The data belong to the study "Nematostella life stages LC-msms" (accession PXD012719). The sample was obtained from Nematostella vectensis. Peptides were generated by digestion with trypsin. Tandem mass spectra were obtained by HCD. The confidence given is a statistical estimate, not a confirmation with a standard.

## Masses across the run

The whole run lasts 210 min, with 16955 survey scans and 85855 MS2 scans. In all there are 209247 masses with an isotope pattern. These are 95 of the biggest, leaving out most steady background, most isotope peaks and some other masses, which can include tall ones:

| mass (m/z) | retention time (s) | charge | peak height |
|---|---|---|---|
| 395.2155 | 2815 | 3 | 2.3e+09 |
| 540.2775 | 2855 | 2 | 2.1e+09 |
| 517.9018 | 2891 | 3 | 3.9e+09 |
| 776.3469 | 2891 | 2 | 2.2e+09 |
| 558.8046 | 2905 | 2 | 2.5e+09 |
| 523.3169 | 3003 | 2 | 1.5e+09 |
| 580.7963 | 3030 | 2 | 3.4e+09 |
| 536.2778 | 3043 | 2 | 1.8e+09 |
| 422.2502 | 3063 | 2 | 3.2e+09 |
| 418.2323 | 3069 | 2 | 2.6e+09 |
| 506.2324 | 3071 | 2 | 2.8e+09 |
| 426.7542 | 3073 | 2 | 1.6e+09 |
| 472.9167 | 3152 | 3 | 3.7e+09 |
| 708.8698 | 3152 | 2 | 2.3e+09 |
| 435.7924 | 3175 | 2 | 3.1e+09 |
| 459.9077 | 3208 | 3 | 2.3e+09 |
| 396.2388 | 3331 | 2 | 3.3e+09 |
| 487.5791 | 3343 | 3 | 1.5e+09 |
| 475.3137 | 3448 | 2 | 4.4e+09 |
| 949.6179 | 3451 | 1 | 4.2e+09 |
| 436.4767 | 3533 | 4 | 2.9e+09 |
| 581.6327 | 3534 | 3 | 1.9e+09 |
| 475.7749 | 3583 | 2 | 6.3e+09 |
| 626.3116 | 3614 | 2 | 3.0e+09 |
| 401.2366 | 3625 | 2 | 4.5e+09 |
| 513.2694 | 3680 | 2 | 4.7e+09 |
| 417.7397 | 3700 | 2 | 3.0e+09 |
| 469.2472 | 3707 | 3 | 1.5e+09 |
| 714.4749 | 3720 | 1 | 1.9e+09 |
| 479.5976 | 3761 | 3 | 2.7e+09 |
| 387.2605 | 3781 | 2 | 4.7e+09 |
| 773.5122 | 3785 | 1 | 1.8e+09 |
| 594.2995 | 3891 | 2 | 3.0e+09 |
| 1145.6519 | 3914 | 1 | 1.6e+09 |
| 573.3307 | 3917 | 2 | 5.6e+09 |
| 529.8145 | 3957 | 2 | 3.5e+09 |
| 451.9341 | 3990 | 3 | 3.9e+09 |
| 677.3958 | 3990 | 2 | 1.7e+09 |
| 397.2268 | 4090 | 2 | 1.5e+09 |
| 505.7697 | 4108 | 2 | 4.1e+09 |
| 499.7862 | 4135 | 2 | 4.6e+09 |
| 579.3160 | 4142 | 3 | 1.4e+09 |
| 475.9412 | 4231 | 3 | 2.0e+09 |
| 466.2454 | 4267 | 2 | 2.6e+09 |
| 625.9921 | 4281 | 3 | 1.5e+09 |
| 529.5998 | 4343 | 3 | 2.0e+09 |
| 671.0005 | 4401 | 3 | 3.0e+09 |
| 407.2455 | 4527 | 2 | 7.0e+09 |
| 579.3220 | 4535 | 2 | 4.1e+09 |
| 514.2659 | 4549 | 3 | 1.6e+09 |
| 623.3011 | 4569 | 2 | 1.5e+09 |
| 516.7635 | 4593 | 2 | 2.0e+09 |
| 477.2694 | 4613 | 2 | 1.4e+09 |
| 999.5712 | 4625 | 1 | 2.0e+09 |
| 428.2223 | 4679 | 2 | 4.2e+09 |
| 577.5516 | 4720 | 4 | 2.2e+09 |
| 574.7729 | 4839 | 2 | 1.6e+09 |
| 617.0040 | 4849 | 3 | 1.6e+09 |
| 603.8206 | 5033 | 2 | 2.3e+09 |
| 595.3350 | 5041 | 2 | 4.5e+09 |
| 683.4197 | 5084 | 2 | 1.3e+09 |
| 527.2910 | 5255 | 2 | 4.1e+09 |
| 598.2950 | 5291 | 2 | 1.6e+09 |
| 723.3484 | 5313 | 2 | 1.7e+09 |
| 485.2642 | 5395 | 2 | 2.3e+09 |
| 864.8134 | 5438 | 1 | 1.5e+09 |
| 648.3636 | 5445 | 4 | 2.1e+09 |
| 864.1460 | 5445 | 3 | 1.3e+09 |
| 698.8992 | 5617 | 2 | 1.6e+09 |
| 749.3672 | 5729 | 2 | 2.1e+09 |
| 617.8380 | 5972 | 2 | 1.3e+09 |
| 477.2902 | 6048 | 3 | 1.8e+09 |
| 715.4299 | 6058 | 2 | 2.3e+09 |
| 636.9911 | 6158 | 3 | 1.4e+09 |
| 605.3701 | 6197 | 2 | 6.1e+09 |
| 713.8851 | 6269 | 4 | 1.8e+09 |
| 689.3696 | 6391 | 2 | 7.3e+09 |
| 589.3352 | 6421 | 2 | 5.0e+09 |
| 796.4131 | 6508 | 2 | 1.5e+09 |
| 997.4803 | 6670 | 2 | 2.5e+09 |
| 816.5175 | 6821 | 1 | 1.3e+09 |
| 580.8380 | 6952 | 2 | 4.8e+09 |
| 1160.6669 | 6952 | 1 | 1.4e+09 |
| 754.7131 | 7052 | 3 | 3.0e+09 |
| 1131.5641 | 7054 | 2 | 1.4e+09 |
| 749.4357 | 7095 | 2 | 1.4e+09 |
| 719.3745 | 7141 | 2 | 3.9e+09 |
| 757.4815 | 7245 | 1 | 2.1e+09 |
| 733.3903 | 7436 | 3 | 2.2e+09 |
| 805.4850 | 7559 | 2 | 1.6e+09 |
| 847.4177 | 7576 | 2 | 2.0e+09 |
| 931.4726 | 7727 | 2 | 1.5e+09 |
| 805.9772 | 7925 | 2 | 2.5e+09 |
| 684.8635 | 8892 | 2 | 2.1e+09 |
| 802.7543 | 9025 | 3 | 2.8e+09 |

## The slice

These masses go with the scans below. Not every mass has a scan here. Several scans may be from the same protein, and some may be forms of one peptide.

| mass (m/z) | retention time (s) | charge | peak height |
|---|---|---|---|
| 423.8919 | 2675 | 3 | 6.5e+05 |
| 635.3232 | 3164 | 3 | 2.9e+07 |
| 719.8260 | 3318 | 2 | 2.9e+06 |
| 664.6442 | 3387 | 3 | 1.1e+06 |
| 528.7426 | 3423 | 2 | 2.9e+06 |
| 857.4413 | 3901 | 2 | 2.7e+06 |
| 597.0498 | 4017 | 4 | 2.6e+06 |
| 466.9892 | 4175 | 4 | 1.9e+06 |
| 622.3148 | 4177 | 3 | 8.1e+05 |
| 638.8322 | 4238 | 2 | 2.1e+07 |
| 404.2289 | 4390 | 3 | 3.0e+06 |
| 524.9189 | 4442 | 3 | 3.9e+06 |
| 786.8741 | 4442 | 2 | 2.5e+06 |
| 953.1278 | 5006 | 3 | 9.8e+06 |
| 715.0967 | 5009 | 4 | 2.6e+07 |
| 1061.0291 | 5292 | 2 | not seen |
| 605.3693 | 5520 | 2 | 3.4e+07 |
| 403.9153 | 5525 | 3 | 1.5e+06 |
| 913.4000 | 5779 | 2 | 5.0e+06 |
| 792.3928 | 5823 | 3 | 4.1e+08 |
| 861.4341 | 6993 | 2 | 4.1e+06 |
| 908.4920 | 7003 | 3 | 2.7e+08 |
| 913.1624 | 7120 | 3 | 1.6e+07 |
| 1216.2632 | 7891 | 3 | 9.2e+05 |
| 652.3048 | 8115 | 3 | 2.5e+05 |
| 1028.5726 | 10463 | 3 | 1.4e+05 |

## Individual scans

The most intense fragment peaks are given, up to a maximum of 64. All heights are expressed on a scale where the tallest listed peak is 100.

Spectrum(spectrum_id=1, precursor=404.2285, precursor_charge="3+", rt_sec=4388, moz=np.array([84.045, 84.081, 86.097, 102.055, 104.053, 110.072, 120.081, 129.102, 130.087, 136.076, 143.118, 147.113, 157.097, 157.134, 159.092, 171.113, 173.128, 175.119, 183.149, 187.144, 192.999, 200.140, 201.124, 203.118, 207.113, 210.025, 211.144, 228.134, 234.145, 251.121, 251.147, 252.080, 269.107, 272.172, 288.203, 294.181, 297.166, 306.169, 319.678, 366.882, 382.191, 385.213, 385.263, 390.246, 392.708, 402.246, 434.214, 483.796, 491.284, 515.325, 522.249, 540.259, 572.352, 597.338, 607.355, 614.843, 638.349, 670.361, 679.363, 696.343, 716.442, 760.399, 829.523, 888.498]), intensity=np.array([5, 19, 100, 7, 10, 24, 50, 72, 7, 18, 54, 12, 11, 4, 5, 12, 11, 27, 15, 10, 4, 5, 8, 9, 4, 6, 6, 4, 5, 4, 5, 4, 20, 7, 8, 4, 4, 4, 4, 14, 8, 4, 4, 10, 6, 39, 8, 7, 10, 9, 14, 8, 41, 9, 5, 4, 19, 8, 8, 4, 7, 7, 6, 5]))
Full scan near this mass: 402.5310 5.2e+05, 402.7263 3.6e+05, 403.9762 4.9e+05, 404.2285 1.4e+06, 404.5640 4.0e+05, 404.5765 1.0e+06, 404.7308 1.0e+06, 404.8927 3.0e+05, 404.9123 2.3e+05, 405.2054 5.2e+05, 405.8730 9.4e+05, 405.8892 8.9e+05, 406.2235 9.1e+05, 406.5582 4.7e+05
Top candidate: MHLGTVGLNLR, 0.99
Source protein: Epoxyalcohol synthase CYP443D1 (EAS, A7RWD6)
Peaks accounted for: immonium L/I at 86.097, immonium M at 104.053, immonium H at 110.072, y1 at 175.119, b2 at 269.107, y2 at 288.203, b3 at 382.191, y3 at 402.246, y4 at 515.325, b5-H2O at 522.249, b5 at 540.259, y5 at 572.352, b7 at 696.343

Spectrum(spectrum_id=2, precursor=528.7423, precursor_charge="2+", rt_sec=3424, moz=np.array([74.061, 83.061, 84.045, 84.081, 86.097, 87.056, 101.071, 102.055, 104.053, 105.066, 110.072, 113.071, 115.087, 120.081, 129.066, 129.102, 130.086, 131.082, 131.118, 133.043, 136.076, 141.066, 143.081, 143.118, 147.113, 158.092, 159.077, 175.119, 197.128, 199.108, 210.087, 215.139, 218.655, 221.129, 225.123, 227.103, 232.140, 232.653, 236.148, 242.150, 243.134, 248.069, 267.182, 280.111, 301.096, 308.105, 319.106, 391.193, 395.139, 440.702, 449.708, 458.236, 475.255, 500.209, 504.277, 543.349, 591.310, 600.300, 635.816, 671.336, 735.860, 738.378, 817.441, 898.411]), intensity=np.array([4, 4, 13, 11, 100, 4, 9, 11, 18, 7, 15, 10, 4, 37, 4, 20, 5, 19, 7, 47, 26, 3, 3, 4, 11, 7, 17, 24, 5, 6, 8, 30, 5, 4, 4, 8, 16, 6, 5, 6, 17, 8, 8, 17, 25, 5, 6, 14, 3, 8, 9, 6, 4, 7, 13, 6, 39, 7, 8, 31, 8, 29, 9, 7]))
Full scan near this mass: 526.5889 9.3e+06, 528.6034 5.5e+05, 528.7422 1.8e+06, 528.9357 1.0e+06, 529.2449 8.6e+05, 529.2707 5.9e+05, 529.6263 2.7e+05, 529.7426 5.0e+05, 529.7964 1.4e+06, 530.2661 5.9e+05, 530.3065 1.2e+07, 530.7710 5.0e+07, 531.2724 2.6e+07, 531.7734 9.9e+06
Top candidate: ASC[+57.0215]FSLSER, 0.99
Source protein: MRH domain-containing protein (NEMVEDRAFT_v1g238581, A7RIP3)
Peaks accounted for: immonium E-H2O at 84.045, immonium L/I at 86.097, immonium E at 102.055, immonium F at 120.081, a2 at 131.082, immonium C(cam) at 133.043, b2-H2O at 141.066, y1-NH3 at 158.092, b2 at 159.077, y1 at 175.119, SC[+57.0215] internal at 248.069, C[+57.0215]F-CO internal at 280.111, b3-H2O at 301.096, C[+57.0215]F internal at 308.105, b3 at 319.106, y3 at 391.193, SC[+57.0215]F internal at 395.139, y7-H2O²⁺ at 440.702, y7²⁺ at 449.708, y4 at 504.277, y5 at 591.310, y6 at 738.378, y7 at 898.411

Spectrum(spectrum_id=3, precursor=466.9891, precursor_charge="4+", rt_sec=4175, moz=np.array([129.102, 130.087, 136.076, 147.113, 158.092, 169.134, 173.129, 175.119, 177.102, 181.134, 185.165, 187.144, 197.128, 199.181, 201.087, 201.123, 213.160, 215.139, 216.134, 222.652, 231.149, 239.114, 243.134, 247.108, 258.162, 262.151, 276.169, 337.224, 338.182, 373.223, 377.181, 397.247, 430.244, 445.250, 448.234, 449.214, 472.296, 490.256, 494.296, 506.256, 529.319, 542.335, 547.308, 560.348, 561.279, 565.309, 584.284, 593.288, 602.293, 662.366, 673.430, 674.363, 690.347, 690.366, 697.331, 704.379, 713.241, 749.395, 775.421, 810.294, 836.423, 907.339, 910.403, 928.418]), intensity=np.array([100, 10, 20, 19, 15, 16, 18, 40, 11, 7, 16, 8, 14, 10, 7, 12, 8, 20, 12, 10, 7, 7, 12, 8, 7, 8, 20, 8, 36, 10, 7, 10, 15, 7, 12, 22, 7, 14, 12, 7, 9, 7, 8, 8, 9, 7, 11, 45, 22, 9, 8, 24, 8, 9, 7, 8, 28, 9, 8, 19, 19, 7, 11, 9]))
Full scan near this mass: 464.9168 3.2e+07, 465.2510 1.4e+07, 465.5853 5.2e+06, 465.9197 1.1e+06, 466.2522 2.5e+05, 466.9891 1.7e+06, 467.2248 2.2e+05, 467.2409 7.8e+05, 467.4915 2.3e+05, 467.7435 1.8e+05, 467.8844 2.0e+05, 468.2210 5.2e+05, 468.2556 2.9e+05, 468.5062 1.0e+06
Top candidate: KFPVGFDTHSSPVQYR, 0.99
Source protein: MRH domain-containing protein (NEMVEDRAFT_v1g238581, A7RIP3)
Peaks accounted for: immonium Y at 136.076, y1-NH3 at 158.092, y1 at 175.119, b2-H2O at 258.162, b2 at 276.169, y2 at 338.182, b3 at 373.223, y3-NH3 at 449.214, b4 at 472.296, b9-H2O²⁺ at 506.256, b5 at 529.319, y4 at 565.309, b11-H2O²⁺ at 593.288, b11²⁺ at 602.293, y5 at 662.366, y12²⁺ at 697.331, y6 at 749.395, y7 at 836.423

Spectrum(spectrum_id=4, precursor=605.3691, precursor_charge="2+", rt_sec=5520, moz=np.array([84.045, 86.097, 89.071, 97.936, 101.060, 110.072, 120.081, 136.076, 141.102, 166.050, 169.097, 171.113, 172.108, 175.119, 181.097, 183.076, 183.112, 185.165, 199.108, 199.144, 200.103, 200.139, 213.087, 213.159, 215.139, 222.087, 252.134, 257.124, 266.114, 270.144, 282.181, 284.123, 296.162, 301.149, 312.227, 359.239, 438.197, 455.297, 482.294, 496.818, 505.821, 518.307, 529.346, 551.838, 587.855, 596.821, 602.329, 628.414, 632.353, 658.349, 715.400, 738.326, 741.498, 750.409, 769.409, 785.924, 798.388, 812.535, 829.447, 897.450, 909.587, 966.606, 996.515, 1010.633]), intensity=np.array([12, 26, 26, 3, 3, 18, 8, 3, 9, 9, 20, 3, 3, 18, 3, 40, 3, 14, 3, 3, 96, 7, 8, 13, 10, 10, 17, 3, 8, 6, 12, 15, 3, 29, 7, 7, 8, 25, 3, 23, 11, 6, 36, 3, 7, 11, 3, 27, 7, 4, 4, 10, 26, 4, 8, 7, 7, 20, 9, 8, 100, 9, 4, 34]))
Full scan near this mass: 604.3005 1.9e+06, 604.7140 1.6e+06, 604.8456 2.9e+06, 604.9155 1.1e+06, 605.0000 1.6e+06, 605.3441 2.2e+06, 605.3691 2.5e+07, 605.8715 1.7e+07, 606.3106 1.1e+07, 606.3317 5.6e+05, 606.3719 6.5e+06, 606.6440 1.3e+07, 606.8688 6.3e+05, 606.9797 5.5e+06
Top candidate: AQTPALVGLALR, 0.99
Source protein: Elongin-B (NEMVEDRAFT_v1g116912, A7SFY6)
Peaks accounted for: immonium Q-NH3 at 84.045, immonium L/I at 86.097, PA-CO internal at 141.102, PA internal at 169.097, GL internal at 171.113, a2 at 172.108, y1 at 175.119, TP-H2O internal at 181.097, b2-NH3 at 183.076, LV-CO internal at 185.165, TP internal at 199.108, b2 at 200.103, LV internal at 213.159, TPA-H2O internal at 252.134, TPA internal at 270.144, PAL internal at 282.181, b3-NH3 at 284.123, b3 at 301.149, y3 at 359.239, y9²⁺ at 455.297, y10-H2O²⁺ at 496.818, y10²⁺ at 505.821, y5 at 529.346, y6 at 628.414, y7 at 741.498, y8 at 812.535, y9 at 909.587, y10 at 1010.633

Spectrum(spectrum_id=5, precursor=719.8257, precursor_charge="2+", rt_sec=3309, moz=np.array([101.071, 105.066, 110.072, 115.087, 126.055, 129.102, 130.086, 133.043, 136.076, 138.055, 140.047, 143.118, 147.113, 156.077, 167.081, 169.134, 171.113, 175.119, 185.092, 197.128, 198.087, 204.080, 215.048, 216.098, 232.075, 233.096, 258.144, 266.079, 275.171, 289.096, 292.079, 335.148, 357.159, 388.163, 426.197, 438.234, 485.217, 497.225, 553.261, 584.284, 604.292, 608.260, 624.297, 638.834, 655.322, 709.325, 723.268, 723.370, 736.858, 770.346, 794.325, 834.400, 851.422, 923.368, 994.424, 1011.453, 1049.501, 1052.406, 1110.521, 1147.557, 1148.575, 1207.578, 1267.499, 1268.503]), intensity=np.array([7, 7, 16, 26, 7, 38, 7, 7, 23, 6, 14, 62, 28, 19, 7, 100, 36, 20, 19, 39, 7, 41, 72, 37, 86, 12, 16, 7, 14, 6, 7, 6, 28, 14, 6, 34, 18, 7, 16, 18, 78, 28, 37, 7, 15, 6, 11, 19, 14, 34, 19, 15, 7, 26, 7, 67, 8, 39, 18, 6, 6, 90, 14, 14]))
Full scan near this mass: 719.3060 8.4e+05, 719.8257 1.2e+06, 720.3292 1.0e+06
Top candidate: AC[+57.0215]PVC[+57.0215]QVADYQK, 0.99
Source protein: MRH domain-containing protein (NEMVEDRAFT_v1g238581, A7RIP3)
Peaks accounted for: immonium Q at 101.071, y1-H2O at 129.102, y1-NH3 at 130.086, immonium C(cam) at 133.043, immonium Y at 136.076, y1 at 147.113, a2 at 204.080, b2 at 232.075, y2-NH3 at 258.144, y2 at 275.171, C[+57.0215]PV internal at 357.159, VC[+57.0215]Q internal at 388.163, y3 at 438.234, PVC[+57.0215]Q internal at 485.217, y8-H2O²⁺ at 497.225, y4 at 553.261, PVC[+57.0215]QV internal at 584.284, y10²⁺ at 604.292, y5 at 624.297, PVC[+57.0215]QVA internal at 655.322, y6 at 723.370, y7-NH3 at 834.400, y7 at 851.422, y8-NH3 at 994.424, y8 at 1011.453, y9 at 1110.521, y10 at 1207.578

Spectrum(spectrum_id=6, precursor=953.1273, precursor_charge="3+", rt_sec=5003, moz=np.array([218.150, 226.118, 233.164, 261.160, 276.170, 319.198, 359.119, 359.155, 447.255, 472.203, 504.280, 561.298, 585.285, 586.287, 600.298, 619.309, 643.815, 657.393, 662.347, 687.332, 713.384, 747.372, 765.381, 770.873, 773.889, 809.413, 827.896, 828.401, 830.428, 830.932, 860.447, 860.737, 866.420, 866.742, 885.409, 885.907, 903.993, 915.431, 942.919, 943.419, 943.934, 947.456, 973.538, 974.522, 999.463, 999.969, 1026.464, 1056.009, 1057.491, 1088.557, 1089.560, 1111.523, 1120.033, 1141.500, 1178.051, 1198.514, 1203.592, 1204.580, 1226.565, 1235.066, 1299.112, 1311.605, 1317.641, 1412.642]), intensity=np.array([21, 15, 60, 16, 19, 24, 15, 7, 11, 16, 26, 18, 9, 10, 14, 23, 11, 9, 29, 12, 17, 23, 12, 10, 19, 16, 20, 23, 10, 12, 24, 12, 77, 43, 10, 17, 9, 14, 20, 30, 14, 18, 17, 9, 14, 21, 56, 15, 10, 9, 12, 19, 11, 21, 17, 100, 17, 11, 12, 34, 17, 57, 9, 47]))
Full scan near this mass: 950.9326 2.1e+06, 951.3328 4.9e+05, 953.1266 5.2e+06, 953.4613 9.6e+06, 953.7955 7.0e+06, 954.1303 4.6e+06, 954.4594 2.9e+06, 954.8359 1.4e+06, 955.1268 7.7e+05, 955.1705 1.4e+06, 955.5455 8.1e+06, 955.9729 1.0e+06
Top candidate: LFKDDQLLDDNKTLGDC[+57.0215]GFTNQTAK, 0.99
Source protein: Elongin-B (NEMVEDRAFT_v1g116912, A7SFY6)
Peaks accounted for: y2 at 218.150, a2 at 233.164, b2 at 261.160, FK internal at 276.170, y3 at 319.198, DDQ internal at 359.119, KDD internal at 359.155, y4 at 447.255, DDQL internal at 472.203, b4 at 504.280, y5 at 561.298, b5 at 619.309, y6 at 662.347, b6 at 747.372, b13-NH3²⁺ at 765.381, y14²⁺ at 770.873, b13²⁺ at 773.889, y7 at 809.413, y15²⁺ at 827.896, y15²⁺+i at 828.401, b14²⁺ at 830.428, b14²⁺+i at 830.932, b7 at 860.447, y16²⁺ at 885.409, y16²⁺+i at 885.907, y24³⁺ at 915.431, y17²⁺ at 942.919, y17²⁺+i at 943.419, precursor-NH3³⁺ at 947.456, b8 at 973.538, y18²⁺ at 999.463, y18²⁺+i at 999.969, y9 at 1026.464, y19²⁺ at 1056.009, b9 at 1088.557, b9+i at 1089.560, y20-NH3²⁺ at 1111.523, y20²⁺ at 1120.033, y10 at 1141.500, y11 at 1198.514, b10 at 1203.592, y22-NH3²⁺ at 1226.565, y22²⁺ at 1235.066, y23²⁺ at 1299.112, y12 at 1311.605, b11 at 1317.641, y13 at 1412.642

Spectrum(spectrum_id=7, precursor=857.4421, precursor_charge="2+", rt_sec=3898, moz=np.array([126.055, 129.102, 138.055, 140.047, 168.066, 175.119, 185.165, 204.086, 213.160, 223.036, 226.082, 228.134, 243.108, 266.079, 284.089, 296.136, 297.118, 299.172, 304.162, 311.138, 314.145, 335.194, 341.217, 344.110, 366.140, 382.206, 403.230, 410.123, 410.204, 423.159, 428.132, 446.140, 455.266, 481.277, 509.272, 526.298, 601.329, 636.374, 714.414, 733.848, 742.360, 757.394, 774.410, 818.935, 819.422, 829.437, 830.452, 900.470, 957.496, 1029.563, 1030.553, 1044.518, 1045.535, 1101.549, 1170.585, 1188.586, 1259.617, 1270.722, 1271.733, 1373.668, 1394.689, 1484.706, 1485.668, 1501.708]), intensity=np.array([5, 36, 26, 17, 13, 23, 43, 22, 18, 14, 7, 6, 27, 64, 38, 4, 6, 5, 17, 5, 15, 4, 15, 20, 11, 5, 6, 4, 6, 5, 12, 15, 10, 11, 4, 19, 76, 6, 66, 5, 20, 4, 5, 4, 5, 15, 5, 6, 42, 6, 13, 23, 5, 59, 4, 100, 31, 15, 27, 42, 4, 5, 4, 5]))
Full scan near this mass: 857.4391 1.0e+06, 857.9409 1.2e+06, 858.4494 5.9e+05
Top candidate: LVQNASGSGADLPTVER, 0.99
Source protein: MRH domain-containing protein (NEMVEDRAFT_v1g238581, A7RIP3)
Peaks accounted for: y1 at 175.119, a2 at 185.165, b2 at 213.160, VQ internal at 228.134, QN internal at 243.108, y2 at 304.162, QNA internal at 314.145, b3 at 341.217, y3 at 403.230, b4 at 455.266, b5-NH3 at 509.272, b5 at 526.298, y5 at 601.329, y6 at 714.414, y15-H2O²⁺ at 742.360, b8 at 757.394, y7 at 829.437, y8 at 900.470, y9 at 957.496, y10 at 1044.518, y11 at 1101.549, y12-H2O at 1170.585, y12 at 1188.586, y13 at 1259.617, y14 at 1373.668, y15-NH3 at 1484.706, y15 at 1501.708

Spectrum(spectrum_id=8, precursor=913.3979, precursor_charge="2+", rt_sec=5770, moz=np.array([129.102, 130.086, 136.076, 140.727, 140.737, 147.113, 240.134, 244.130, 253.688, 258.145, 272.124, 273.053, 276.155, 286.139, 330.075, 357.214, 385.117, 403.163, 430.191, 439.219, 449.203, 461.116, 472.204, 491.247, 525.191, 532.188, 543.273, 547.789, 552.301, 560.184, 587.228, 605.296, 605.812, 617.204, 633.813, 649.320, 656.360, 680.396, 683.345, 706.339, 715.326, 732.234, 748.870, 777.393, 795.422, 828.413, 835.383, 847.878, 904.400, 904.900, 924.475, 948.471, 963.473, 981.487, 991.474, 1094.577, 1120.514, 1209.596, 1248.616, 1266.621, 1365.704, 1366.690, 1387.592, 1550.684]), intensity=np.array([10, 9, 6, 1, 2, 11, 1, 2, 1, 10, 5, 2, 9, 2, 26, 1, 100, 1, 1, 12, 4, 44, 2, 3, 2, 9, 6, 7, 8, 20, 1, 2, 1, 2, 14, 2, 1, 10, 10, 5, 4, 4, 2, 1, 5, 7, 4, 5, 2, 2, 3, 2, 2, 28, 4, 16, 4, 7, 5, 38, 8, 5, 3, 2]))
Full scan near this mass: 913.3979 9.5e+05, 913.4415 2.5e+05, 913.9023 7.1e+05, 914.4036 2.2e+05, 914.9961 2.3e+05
Top candidate: C[+39.9949]EGMVGDIGEDKLYEK, 0.75; other, 0.25
Source protein: DUF3456 domain-containing protein (NEMVEDRAFT_v1g240423, A7RSQ2), if the peptide is right
Peaks accounted for: y1-H2O at 129.102, y1-NH3 at 130.086, immonium Y at 136.076, y1 at 147.113, DK internal at 244.130, y2-H2O at 258.145, VGD internal at 272.124, b2 at 273.053, y2 at 276.155, GDI internal at 286.139, b3 at 330.075, DKL internal at 357.214, MVGD internal at 403.163, GEDK internal at 430.191, y3 at 439.219, b4 at 461.116, y8²⁺ at 491.247, a5 at 532.188, y9²⁺ at 547.789, y4 at 552.301, b5 at 560.184, y10²⁺ at 605.296, b6 at 617.204, y11²⁺ at 633.813, y5 at 680.396, y12²⁺ at 683.345, b7 at 732.234, y13²⁺ at 748.870, y6 at 795.422, precursor-H2O²⁺ at 904.400, precursor-H2O²⁺+i at 904.900, y7 at 924.475, y8-H2O at 963.473, y8 at 981.487, y9 at 1094.577, y10 at 1209.596, y11-H2O at 1248.616, y11 at 1266.621, y12 at 1365.704, b13 at 1387.592

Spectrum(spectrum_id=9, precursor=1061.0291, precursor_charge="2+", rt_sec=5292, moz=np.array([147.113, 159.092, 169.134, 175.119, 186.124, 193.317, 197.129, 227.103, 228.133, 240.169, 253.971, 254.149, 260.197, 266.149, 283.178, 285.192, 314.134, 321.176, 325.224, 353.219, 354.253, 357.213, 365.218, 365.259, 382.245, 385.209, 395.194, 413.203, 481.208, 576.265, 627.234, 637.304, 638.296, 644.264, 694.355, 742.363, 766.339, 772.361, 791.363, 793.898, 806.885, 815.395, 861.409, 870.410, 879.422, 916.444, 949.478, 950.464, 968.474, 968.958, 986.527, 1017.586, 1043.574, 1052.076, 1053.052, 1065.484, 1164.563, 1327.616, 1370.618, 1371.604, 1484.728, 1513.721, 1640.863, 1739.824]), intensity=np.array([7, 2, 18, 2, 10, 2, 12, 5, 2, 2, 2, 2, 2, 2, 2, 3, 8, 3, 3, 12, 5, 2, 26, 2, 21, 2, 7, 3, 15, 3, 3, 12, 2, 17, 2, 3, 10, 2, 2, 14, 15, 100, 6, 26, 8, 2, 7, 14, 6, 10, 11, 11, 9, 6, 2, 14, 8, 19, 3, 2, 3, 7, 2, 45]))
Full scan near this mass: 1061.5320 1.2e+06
Top candidate: GKPVPESVYVDAIEGVC[+57.0215]SSK, 0.99
Source protein: DUF3456 domain-containing protein (NEMVEDRAFT_v1g240423, A7RSQ2)
Peaks accounted for: y1 at 147.113, PV-CO internal at 169.134, b2 at 186.124, PV internal at 197.129, PE internal at 227.103, b3-NH3 at 266.149, b3 at 283.178, PES internal at 314.134, y3 at 321.176, KPV internal at 325.224, a4 at 354.253, b4-NH3 at 365.218, b4 at 382.245, VPES internal at 413.203, y4 at 481.208, PESVY internal at 576.265, y6 at 637.304, y7 at 766.339, y8-H2O at 861.409, y16²⁺ at 870.410, y8 at 879.422, y9 at 950.464, y18²⁺ at 968.474, y10 at 1065.484, y11 at 1164.563, y12 at 1327.616, y14 at 1513.721, b16 at 1640.863, y16 at 1739.824

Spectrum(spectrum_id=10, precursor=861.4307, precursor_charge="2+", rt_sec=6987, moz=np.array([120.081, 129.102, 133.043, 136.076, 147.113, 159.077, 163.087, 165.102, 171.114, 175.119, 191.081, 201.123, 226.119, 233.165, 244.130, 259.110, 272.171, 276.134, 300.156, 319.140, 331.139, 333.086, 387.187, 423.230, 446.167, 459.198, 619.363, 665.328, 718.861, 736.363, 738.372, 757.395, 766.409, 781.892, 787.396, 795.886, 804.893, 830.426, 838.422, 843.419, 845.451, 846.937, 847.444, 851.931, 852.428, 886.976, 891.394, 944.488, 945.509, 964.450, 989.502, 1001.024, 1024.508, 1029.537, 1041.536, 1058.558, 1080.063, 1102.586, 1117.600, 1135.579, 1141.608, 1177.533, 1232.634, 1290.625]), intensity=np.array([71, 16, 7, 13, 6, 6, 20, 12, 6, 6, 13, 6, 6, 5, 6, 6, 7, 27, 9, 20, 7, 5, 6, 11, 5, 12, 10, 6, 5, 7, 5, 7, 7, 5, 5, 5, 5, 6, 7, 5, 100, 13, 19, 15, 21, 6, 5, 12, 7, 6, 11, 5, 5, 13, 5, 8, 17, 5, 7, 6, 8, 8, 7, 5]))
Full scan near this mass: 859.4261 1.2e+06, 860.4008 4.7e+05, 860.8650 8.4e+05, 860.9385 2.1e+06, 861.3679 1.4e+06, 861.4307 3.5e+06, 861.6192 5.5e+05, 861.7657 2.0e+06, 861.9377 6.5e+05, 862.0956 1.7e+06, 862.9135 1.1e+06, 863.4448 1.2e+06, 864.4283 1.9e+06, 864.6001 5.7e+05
Top candidate: not identified

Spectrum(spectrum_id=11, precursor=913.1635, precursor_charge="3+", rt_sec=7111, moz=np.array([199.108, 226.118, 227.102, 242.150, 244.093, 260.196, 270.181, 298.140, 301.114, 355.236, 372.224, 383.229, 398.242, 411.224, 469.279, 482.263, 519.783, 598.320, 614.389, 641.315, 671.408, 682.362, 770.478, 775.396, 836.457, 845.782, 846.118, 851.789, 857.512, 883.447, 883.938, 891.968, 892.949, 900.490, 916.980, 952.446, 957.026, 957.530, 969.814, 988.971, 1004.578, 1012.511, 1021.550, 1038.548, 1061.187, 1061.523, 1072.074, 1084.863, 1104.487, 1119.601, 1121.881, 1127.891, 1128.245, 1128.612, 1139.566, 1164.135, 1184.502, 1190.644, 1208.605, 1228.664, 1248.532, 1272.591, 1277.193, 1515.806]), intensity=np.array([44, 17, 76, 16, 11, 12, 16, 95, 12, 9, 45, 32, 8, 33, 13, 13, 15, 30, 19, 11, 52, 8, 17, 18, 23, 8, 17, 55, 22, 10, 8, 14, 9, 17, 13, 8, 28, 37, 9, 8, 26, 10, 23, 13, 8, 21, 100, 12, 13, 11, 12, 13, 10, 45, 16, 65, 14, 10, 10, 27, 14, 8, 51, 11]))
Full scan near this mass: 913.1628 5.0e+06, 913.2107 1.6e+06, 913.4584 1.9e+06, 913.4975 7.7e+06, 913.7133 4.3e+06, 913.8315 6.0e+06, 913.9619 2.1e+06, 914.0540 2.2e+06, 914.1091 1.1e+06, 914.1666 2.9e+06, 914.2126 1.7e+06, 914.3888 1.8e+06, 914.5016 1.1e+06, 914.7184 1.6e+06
Top candidate: unknown

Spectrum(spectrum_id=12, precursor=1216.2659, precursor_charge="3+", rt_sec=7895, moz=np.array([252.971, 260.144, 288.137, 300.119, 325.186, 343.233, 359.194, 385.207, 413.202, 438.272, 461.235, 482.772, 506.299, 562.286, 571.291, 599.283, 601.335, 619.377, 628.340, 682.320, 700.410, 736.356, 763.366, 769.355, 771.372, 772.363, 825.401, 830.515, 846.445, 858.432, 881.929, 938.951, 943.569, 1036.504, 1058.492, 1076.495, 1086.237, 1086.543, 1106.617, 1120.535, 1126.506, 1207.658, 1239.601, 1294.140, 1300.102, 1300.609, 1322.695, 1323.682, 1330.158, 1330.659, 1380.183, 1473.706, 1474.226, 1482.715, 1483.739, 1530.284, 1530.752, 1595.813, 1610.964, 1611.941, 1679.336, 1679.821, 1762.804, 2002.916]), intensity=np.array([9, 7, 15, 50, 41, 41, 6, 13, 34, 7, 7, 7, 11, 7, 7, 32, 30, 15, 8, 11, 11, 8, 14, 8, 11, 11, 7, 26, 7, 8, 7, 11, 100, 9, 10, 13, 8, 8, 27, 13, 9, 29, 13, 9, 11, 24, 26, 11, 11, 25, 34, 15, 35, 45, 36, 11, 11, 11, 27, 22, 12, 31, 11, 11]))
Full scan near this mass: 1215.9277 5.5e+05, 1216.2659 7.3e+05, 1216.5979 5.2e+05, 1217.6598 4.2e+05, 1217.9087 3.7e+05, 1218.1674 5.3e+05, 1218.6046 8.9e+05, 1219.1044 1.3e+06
Top candidate: MGVPSDLWTATQLNKDYELC[+57.0215]DTYPNILYVPK picked at isotope +2, 0.85; other, 0.15
Source protein: phosphatidylinositol-3,5-bisphosphate 3-phosphatase (NEMVEDRAFT_v1g235730, A7SNP0)
Peaks accounted for: a3 at 260.144, b3 at 288.137, PSD internal at 300.119, PNI internal at 325.186, y3 at 343.233, PSDL internal at 413.202, PNIL internal at 438.272, y4 at 506.299, PSDLW internal at 599.283, PNILY internal at 601.335, y5 at 619.377, b7-H2O at 682.320, y8 at 943.569, b10 at 1058.492, y9 at 1106.617, y10 at 1207.658, y21²⁺ at 1294.140, y11 at 1322.695, y23²⁺ at 1380.183, y12 at 1482.715, y13 at 1595.813, y28²⁺ at 1679.336, y16 at 2002.916

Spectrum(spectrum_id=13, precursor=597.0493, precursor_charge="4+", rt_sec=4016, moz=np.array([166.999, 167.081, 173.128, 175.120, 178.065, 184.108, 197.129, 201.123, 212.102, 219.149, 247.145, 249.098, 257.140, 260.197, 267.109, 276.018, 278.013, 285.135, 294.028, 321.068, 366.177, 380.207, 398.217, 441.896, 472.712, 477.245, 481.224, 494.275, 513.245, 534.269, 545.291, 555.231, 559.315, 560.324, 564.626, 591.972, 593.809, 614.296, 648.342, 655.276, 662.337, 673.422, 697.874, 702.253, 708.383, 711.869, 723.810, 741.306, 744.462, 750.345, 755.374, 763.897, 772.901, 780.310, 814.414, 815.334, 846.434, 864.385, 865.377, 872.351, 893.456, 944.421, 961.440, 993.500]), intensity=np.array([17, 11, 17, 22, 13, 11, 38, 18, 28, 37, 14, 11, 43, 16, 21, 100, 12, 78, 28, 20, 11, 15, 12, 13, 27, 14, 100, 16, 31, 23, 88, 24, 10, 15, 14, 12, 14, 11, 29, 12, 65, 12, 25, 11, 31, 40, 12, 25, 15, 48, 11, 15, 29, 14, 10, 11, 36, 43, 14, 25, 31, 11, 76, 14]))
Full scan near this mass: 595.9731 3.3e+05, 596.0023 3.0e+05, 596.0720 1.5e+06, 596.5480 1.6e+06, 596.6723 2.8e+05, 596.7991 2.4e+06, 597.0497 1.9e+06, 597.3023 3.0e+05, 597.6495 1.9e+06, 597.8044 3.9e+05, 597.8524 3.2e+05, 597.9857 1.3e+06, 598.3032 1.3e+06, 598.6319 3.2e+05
Top candidate: HFLDTTTLKEHVPNSEC[+57.0215]NIK picked at isotope +2, 0.99
Source protein: Crk-like protein (NEMVEDRAFT_v1g233027, A7SCW1)
Peaks accounted for: PN-CO internal at 184.108, VP internal at 197.129, PN internal at 212.102, EH-H2O internal at 249.098, a2 at 257.140, y2 at 260.197, EH internal at 267.109, b2 at 285.135, EHV internal at 366.177, b3-H2O at 380.207, b3 at 398.217, b11³⁺ at 441.896, y8-NH3²⁺ at 472.712, y8²⁺ at 481.224, KEHV internal at 494.275, b4 at 513.245, y4 at 534.269, b10²⁺ at 593.809, b5 at 614.296, b11²⁺ at 662.337, PNSEC[+57.0215]N internal at 702.253, b12²⁺ at 711.869, y6 at 750.345, y7 at 864.385, y8-NH3 at 944.421, y8 at 961.440

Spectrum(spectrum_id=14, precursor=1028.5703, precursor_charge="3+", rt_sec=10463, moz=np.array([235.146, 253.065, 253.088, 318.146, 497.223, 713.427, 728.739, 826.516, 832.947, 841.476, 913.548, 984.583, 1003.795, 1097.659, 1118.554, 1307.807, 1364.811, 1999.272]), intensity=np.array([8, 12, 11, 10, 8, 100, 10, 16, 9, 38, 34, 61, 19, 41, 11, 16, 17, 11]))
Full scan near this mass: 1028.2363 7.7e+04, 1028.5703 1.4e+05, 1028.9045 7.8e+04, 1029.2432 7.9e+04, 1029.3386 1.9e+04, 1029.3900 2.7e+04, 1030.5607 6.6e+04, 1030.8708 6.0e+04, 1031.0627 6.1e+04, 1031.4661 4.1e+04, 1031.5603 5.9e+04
Top candidate: LVAAPLFELFDNAPGYGPIIASLPQLLSR picked at isotope +1, 0.85; other, 0.15
Source protein: Cleavage and polyadenylation specificity factor subunit 5 (NEMVEDRAFT_v1g86836, A7RMH9)
Peaks accounted for: PGY internal at 318.146, y6 at 713.427, y7 at 826.516, b8 at 841.476, y8 at 913.548, y9 at 984.583, y10 at 1097.659, y12 at 1307.807, y13 at 1364.811

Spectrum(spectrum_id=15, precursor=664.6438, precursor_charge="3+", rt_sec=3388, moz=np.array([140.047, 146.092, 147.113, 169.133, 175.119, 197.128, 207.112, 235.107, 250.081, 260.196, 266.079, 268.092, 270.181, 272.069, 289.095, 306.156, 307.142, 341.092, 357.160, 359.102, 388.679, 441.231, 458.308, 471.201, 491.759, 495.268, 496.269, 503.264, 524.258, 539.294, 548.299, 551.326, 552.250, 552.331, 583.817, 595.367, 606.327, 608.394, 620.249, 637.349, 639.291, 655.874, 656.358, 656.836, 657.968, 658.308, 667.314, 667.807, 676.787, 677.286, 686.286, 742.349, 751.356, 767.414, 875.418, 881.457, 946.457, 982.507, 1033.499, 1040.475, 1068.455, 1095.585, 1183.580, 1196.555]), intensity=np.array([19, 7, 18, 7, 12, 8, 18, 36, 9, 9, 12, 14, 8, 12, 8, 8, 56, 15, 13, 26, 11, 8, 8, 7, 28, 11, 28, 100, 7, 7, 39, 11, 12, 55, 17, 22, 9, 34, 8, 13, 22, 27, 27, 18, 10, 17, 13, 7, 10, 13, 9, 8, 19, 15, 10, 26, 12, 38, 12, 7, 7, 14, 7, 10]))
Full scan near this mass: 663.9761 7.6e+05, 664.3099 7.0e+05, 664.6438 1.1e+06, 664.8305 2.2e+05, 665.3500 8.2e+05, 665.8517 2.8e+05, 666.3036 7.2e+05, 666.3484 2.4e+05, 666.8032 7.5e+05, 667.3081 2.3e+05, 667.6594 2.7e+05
Top candidate: QC[+57.0215]SLPAHYSENTVPVC[+57.0215]K picked at isotope +2, 0.99
Source protein: phosphatidylinositol-3,5-bisphosphate 3-phosphatase (NEMVEDRAFT_v1g235730, A7SNP0)
Peaks accounted for: y1 at 147.113, b2-NH3 at 272.069, b2 at 289.095, PAH internal at 306.156, y2 at 307.142, PVC[+57.0215] internal at 357.160, b3-NH3 at 359.102, b7-H2O²⁺ at 388.679, b4-H2O at 471.201, y4 at 503.264, b6-H2O at 639.291, precursor-H2O³⁺ at 657.968, precursor-NH3³⁺ at 658.308, y11²⁺ at 667.314, b12-NH3²⁺ at 686.286, y13-H2O²⁺ at 742.349, y13²⁺ at 751.356, y8 at 946.457, y9 at 1033.499, y10 at 1196.555

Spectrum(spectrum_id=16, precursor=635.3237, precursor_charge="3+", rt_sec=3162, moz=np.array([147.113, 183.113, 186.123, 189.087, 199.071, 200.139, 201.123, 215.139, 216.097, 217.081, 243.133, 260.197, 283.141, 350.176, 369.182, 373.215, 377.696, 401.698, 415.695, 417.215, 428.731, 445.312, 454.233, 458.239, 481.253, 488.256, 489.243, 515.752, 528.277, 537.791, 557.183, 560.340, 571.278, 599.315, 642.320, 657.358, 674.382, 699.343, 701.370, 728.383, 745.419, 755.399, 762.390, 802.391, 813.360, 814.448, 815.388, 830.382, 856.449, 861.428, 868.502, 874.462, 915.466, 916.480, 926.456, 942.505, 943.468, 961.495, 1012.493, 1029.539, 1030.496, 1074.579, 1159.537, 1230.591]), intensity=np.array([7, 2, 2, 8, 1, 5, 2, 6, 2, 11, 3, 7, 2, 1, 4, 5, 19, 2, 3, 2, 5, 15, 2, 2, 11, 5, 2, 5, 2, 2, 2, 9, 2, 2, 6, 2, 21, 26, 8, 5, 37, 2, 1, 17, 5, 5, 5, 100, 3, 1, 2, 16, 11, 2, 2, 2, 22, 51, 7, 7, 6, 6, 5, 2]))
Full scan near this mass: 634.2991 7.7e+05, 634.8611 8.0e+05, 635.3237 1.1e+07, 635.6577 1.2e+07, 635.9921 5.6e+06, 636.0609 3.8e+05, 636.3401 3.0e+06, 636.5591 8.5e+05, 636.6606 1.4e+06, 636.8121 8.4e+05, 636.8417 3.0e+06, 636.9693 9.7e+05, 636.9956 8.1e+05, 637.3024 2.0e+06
Top candidate: no peptide assigned

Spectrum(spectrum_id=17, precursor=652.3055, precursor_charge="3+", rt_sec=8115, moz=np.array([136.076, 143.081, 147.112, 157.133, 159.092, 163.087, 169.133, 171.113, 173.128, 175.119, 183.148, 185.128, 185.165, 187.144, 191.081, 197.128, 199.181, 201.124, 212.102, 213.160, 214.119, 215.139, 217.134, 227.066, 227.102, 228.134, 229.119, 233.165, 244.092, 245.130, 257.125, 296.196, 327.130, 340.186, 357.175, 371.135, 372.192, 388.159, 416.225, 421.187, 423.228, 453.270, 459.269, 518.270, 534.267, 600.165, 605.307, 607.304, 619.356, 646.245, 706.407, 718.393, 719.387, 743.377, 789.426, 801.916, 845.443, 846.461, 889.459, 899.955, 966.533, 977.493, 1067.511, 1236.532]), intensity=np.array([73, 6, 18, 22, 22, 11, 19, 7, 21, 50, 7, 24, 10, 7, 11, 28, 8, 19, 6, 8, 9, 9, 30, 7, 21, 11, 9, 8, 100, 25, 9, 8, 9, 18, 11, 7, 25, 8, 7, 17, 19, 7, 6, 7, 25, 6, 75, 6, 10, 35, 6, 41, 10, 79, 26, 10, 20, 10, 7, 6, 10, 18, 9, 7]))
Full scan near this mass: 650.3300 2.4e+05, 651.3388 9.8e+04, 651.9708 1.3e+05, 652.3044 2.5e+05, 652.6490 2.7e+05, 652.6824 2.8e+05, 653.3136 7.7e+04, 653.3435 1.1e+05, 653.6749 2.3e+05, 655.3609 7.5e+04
Top candidate: DQIPNDGFDYAIALMDR picked at isotope +1, 0.98
Source protein: Crk-like protein (NEMVEDRAFT_v1g233027, A7SCW1)
Peaks accounted for: immonium Y at 136.076, y1 at 175.119, b2-NH3 at 227.066, b2 at 244.092, PND internal at 327.130, b3 at 357.175, y3 at 421.187, y4 at 534.267, y5 at 605.307, PNDGFD internal at 646.245, y6 at 718.393, y7 at 789.426, y9 at 1067.511, b11 at 1236.532

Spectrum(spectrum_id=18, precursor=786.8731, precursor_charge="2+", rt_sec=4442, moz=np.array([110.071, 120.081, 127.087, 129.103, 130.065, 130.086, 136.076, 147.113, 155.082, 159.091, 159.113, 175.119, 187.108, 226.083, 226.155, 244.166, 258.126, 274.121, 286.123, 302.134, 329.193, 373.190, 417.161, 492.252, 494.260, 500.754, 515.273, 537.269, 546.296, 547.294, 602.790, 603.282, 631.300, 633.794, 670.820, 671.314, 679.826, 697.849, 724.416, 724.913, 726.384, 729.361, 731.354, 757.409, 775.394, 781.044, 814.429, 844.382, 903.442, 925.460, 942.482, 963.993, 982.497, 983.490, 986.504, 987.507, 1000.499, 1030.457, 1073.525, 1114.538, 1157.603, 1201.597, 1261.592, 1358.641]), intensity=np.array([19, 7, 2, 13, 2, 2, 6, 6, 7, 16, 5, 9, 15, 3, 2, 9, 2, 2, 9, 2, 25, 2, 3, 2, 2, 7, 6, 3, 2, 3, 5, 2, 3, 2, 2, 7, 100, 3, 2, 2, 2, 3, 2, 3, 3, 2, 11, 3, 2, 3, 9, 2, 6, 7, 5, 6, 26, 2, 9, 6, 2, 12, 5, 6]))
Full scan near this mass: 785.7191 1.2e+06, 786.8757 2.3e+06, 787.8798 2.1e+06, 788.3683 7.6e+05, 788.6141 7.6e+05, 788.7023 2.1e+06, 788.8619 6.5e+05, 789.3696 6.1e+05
Top candidate: DVPGMMQGGGKWPGR, 0.99
Source protein: DUF3456 domain-containing protein (NEMVEDRAFT_v1g240423, A7RSQ2)
Peaks accounted for: PG-CO internal at 127.087, PG internal at 155.082, immonium W at 159.091, y1 at 175.119, a2 at 187.108, PGM internal at 286.123, y3 at 329.193, PGMM internal at 417.161, y4 at 515.273, y10²⁺ at 537.269, y11²⁺ at 602.790, y12²⁺ at 631.300, b13²⁺ at 671.314, y13²⁺ at 679.826, y14²⁺ at 729.361, y7 at 757.409, y8 at 814.429, y9-NH3 at 925.460, y9 at 942.482, y10 at 1073.525, y12 at 1261.592, y13 at 1358.641

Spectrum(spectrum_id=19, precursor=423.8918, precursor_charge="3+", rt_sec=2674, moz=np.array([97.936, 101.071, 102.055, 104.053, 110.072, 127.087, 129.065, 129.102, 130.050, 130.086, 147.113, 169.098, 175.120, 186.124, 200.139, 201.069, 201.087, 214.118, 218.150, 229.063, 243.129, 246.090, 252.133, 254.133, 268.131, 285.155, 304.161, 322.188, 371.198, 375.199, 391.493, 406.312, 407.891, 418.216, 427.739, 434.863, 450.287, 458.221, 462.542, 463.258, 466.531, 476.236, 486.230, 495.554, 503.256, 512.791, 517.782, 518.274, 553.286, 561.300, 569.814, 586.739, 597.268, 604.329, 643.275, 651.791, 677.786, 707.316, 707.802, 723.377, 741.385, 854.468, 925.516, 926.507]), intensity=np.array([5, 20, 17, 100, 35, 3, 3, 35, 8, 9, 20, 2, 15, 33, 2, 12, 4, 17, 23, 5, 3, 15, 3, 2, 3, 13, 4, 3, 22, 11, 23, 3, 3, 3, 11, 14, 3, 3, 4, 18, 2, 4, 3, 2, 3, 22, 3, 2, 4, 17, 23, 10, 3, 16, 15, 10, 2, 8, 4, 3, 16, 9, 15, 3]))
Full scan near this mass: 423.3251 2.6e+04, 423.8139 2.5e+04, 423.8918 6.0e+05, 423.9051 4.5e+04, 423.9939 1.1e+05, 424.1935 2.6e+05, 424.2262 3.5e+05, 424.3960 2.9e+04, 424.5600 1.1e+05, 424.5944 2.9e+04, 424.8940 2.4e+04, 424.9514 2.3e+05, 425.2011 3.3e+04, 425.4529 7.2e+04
Top candidate: MNVALHKEEAK, 0.99
Source protein: DUF3456 domain-containing protein (NEMVEDRAFT_v1g240423, A7RSQ2)
Peaks accounted for: immonium E at 102.055, immonium M at 104.053, immonium H at 110.072, y1-H2O at 129.102, y1-NH3 at 130.086, y1 at 147.113, NV-CO internal at 186.124, y2-H2O at 200.139, EA internal at 201.087, NV internal at 214.118, y2 at 218.150, b2-NH3 at 229.063, b2 at 246.090, NVA internal at 285.155, ALH internal at 322.188, y6²⁺ at 371.198, precursor-NH3³⁺ at 418.216, y7²⁺ at 427.739, y4-H2O at 458.221, y8²⁺ at 463.258, y4 at 476.236, y9²⁺ at 512.791, y10-NH3²⁺ at 561.300, y10²⁺ at 569.814, y5 at 604.329, y6-H2O at 723.377, y6 at 741.385, y7 at 854.468, y8 at 925.516

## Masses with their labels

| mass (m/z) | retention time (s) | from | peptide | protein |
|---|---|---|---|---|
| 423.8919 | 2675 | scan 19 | MNVALHKEEAK | DUF3456 domain-containing protein (A7RSQ2) |
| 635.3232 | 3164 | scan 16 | unknown | - |
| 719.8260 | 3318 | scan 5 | AC[+57.0215]PVC[+57.0215]QVADYQK | MRH domain-containing protein (A7RIP3) |
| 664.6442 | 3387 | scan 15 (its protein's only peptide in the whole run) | QC[+57.0215]SLPAHYSENTVPVC[+57.0215]K picked at isotope +2 | phosphatidylinositol-3,5-bisphosphate 3-phosphatase (A7SNP0) (rests on one peptide) |
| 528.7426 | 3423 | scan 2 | ASC[+57.0215]FSLSER | MRH domain-containing protein (A7RIP3) |
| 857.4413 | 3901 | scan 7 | LVQNASGSGADLPTVER | MRH domain-containing protein (A7RIP3) |
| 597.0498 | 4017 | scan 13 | HFLDTTTLKEHVPNSEC[+57.0215]NIK picked at isotope +2 | Crk-like protein (A7SCW1) |
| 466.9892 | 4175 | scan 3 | KFPVGFDTHSSPVQYR | MRH domain-containing protein (A7RIP3) |
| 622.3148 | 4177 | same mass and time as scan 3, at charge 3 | KFPVGFDTHSSPVQYR | MRH domain-containing protein (A7RIP3) |
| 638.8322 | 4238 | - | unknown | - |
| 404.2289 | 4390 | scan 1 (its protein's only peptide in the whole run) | MHLGTVGLNLR | EAS (rests on one peptide) |
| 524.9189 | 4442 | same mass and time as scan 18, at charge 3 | DVPGMMQGGGKWPGR | DUF3456 domain-containing protein (A7RSQ2) |
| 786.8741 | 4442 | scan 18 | DVPGMMQGGGKWPGR | DUF3456 domain-containing protein (A7RSQ2) |
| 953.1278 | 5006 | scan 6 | LFKDDQLLDDNKTLGDC[+57.0215]GFTNQTAK | Elongin-B (A7SFY6) |
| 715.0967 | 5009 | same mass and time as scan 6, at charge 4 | LFKDDQLLDDNKTLGDC[+57.0215]GFTNQTAK | Elongin-B (A7SFY6) |
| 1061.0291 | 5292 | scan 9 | GKPVPESVYVDAIEGVC[+57.0215]SSK | DUF3456 domain-containing protein (A7RSQ2) |
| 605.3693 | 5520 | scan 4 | AQTPALVGLALR | Elongin-B (A7SFY6) |
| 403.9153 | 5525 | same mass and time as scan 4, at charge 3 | AQTPALVGLALR | Elongin-B (A7SFY6) |
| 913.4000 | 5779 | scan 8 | C[+39.9949]EGMVGDIGEDKLYEK (uncertain) | DUF3456 domain-containing protein (A7RSQ2), if the peptide is right |
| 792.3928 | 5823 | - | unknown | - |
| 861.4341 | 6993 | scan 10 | unknown | - |
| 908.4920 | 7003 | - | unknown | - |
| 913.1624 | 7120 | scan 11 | unknown | - |
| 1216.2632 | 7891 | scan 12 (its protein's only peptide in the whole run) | MGVPSDLWTATQLNKDYELC[+57.0215]DTYPNILYVPK picked at isotope +2 | phosphatidylinositol-3,5-bisphosphate 3-phosphatase (A7SNP0) (rests on one peptide) |
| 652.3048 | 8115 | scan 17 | DQIPNDGFDYAIALMDR picked at isotope +1 | Crk-like protein (A7SCW1) |
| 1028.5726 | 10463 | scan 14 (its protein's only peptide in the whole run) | LVAAPLFELFDNAPGYGPIIASLPQLLSR picked at isotope +1 | Cleavage and polyadenylation specificity factor subunit 5 (A7RMH9) (rests on one peptide) |

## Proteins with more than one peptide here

- Scans 2, 3, 5 and 7: 4 peptides of MRH domain-containing protein (NEMVEDRAFT_v1g238581, A7RIP3). These scans cover residues 111-126, 405-413, 812-823 and 908-924 of its 995 residues.
- Scans 4 and 6: 2 peptides of Elongin-B (NEMVEDRAFT_v1g116912, A7SFY6). These scans cover residues 44-80 of its 115 residues.
- Scans 9, 18 and 19: 3 peptides of DUF3456 domain-containing protein (NEMVEDRAFT_v1g240423, A7RSQ2). These scans cover residues 75-85, 91-110 and 135-149 of its 214 residues. Scan 8 may belong here too.
- Scans 12 and 15: 2 peptides of phosphatidylinositol-3,5-bisphosphate 3-phosphatase (NEMVEDRAFT_v1g235730, A7SNP0). These scans cover residues 140-170 and 654-670 of its 681 residues.
- Scans 13 and 17: 2 peptides of Crk-like protein (NEMVEDRAFT_v1g233027, A7SCW1). These scans cover residues 85-104 and 200-216 of its 275 residues.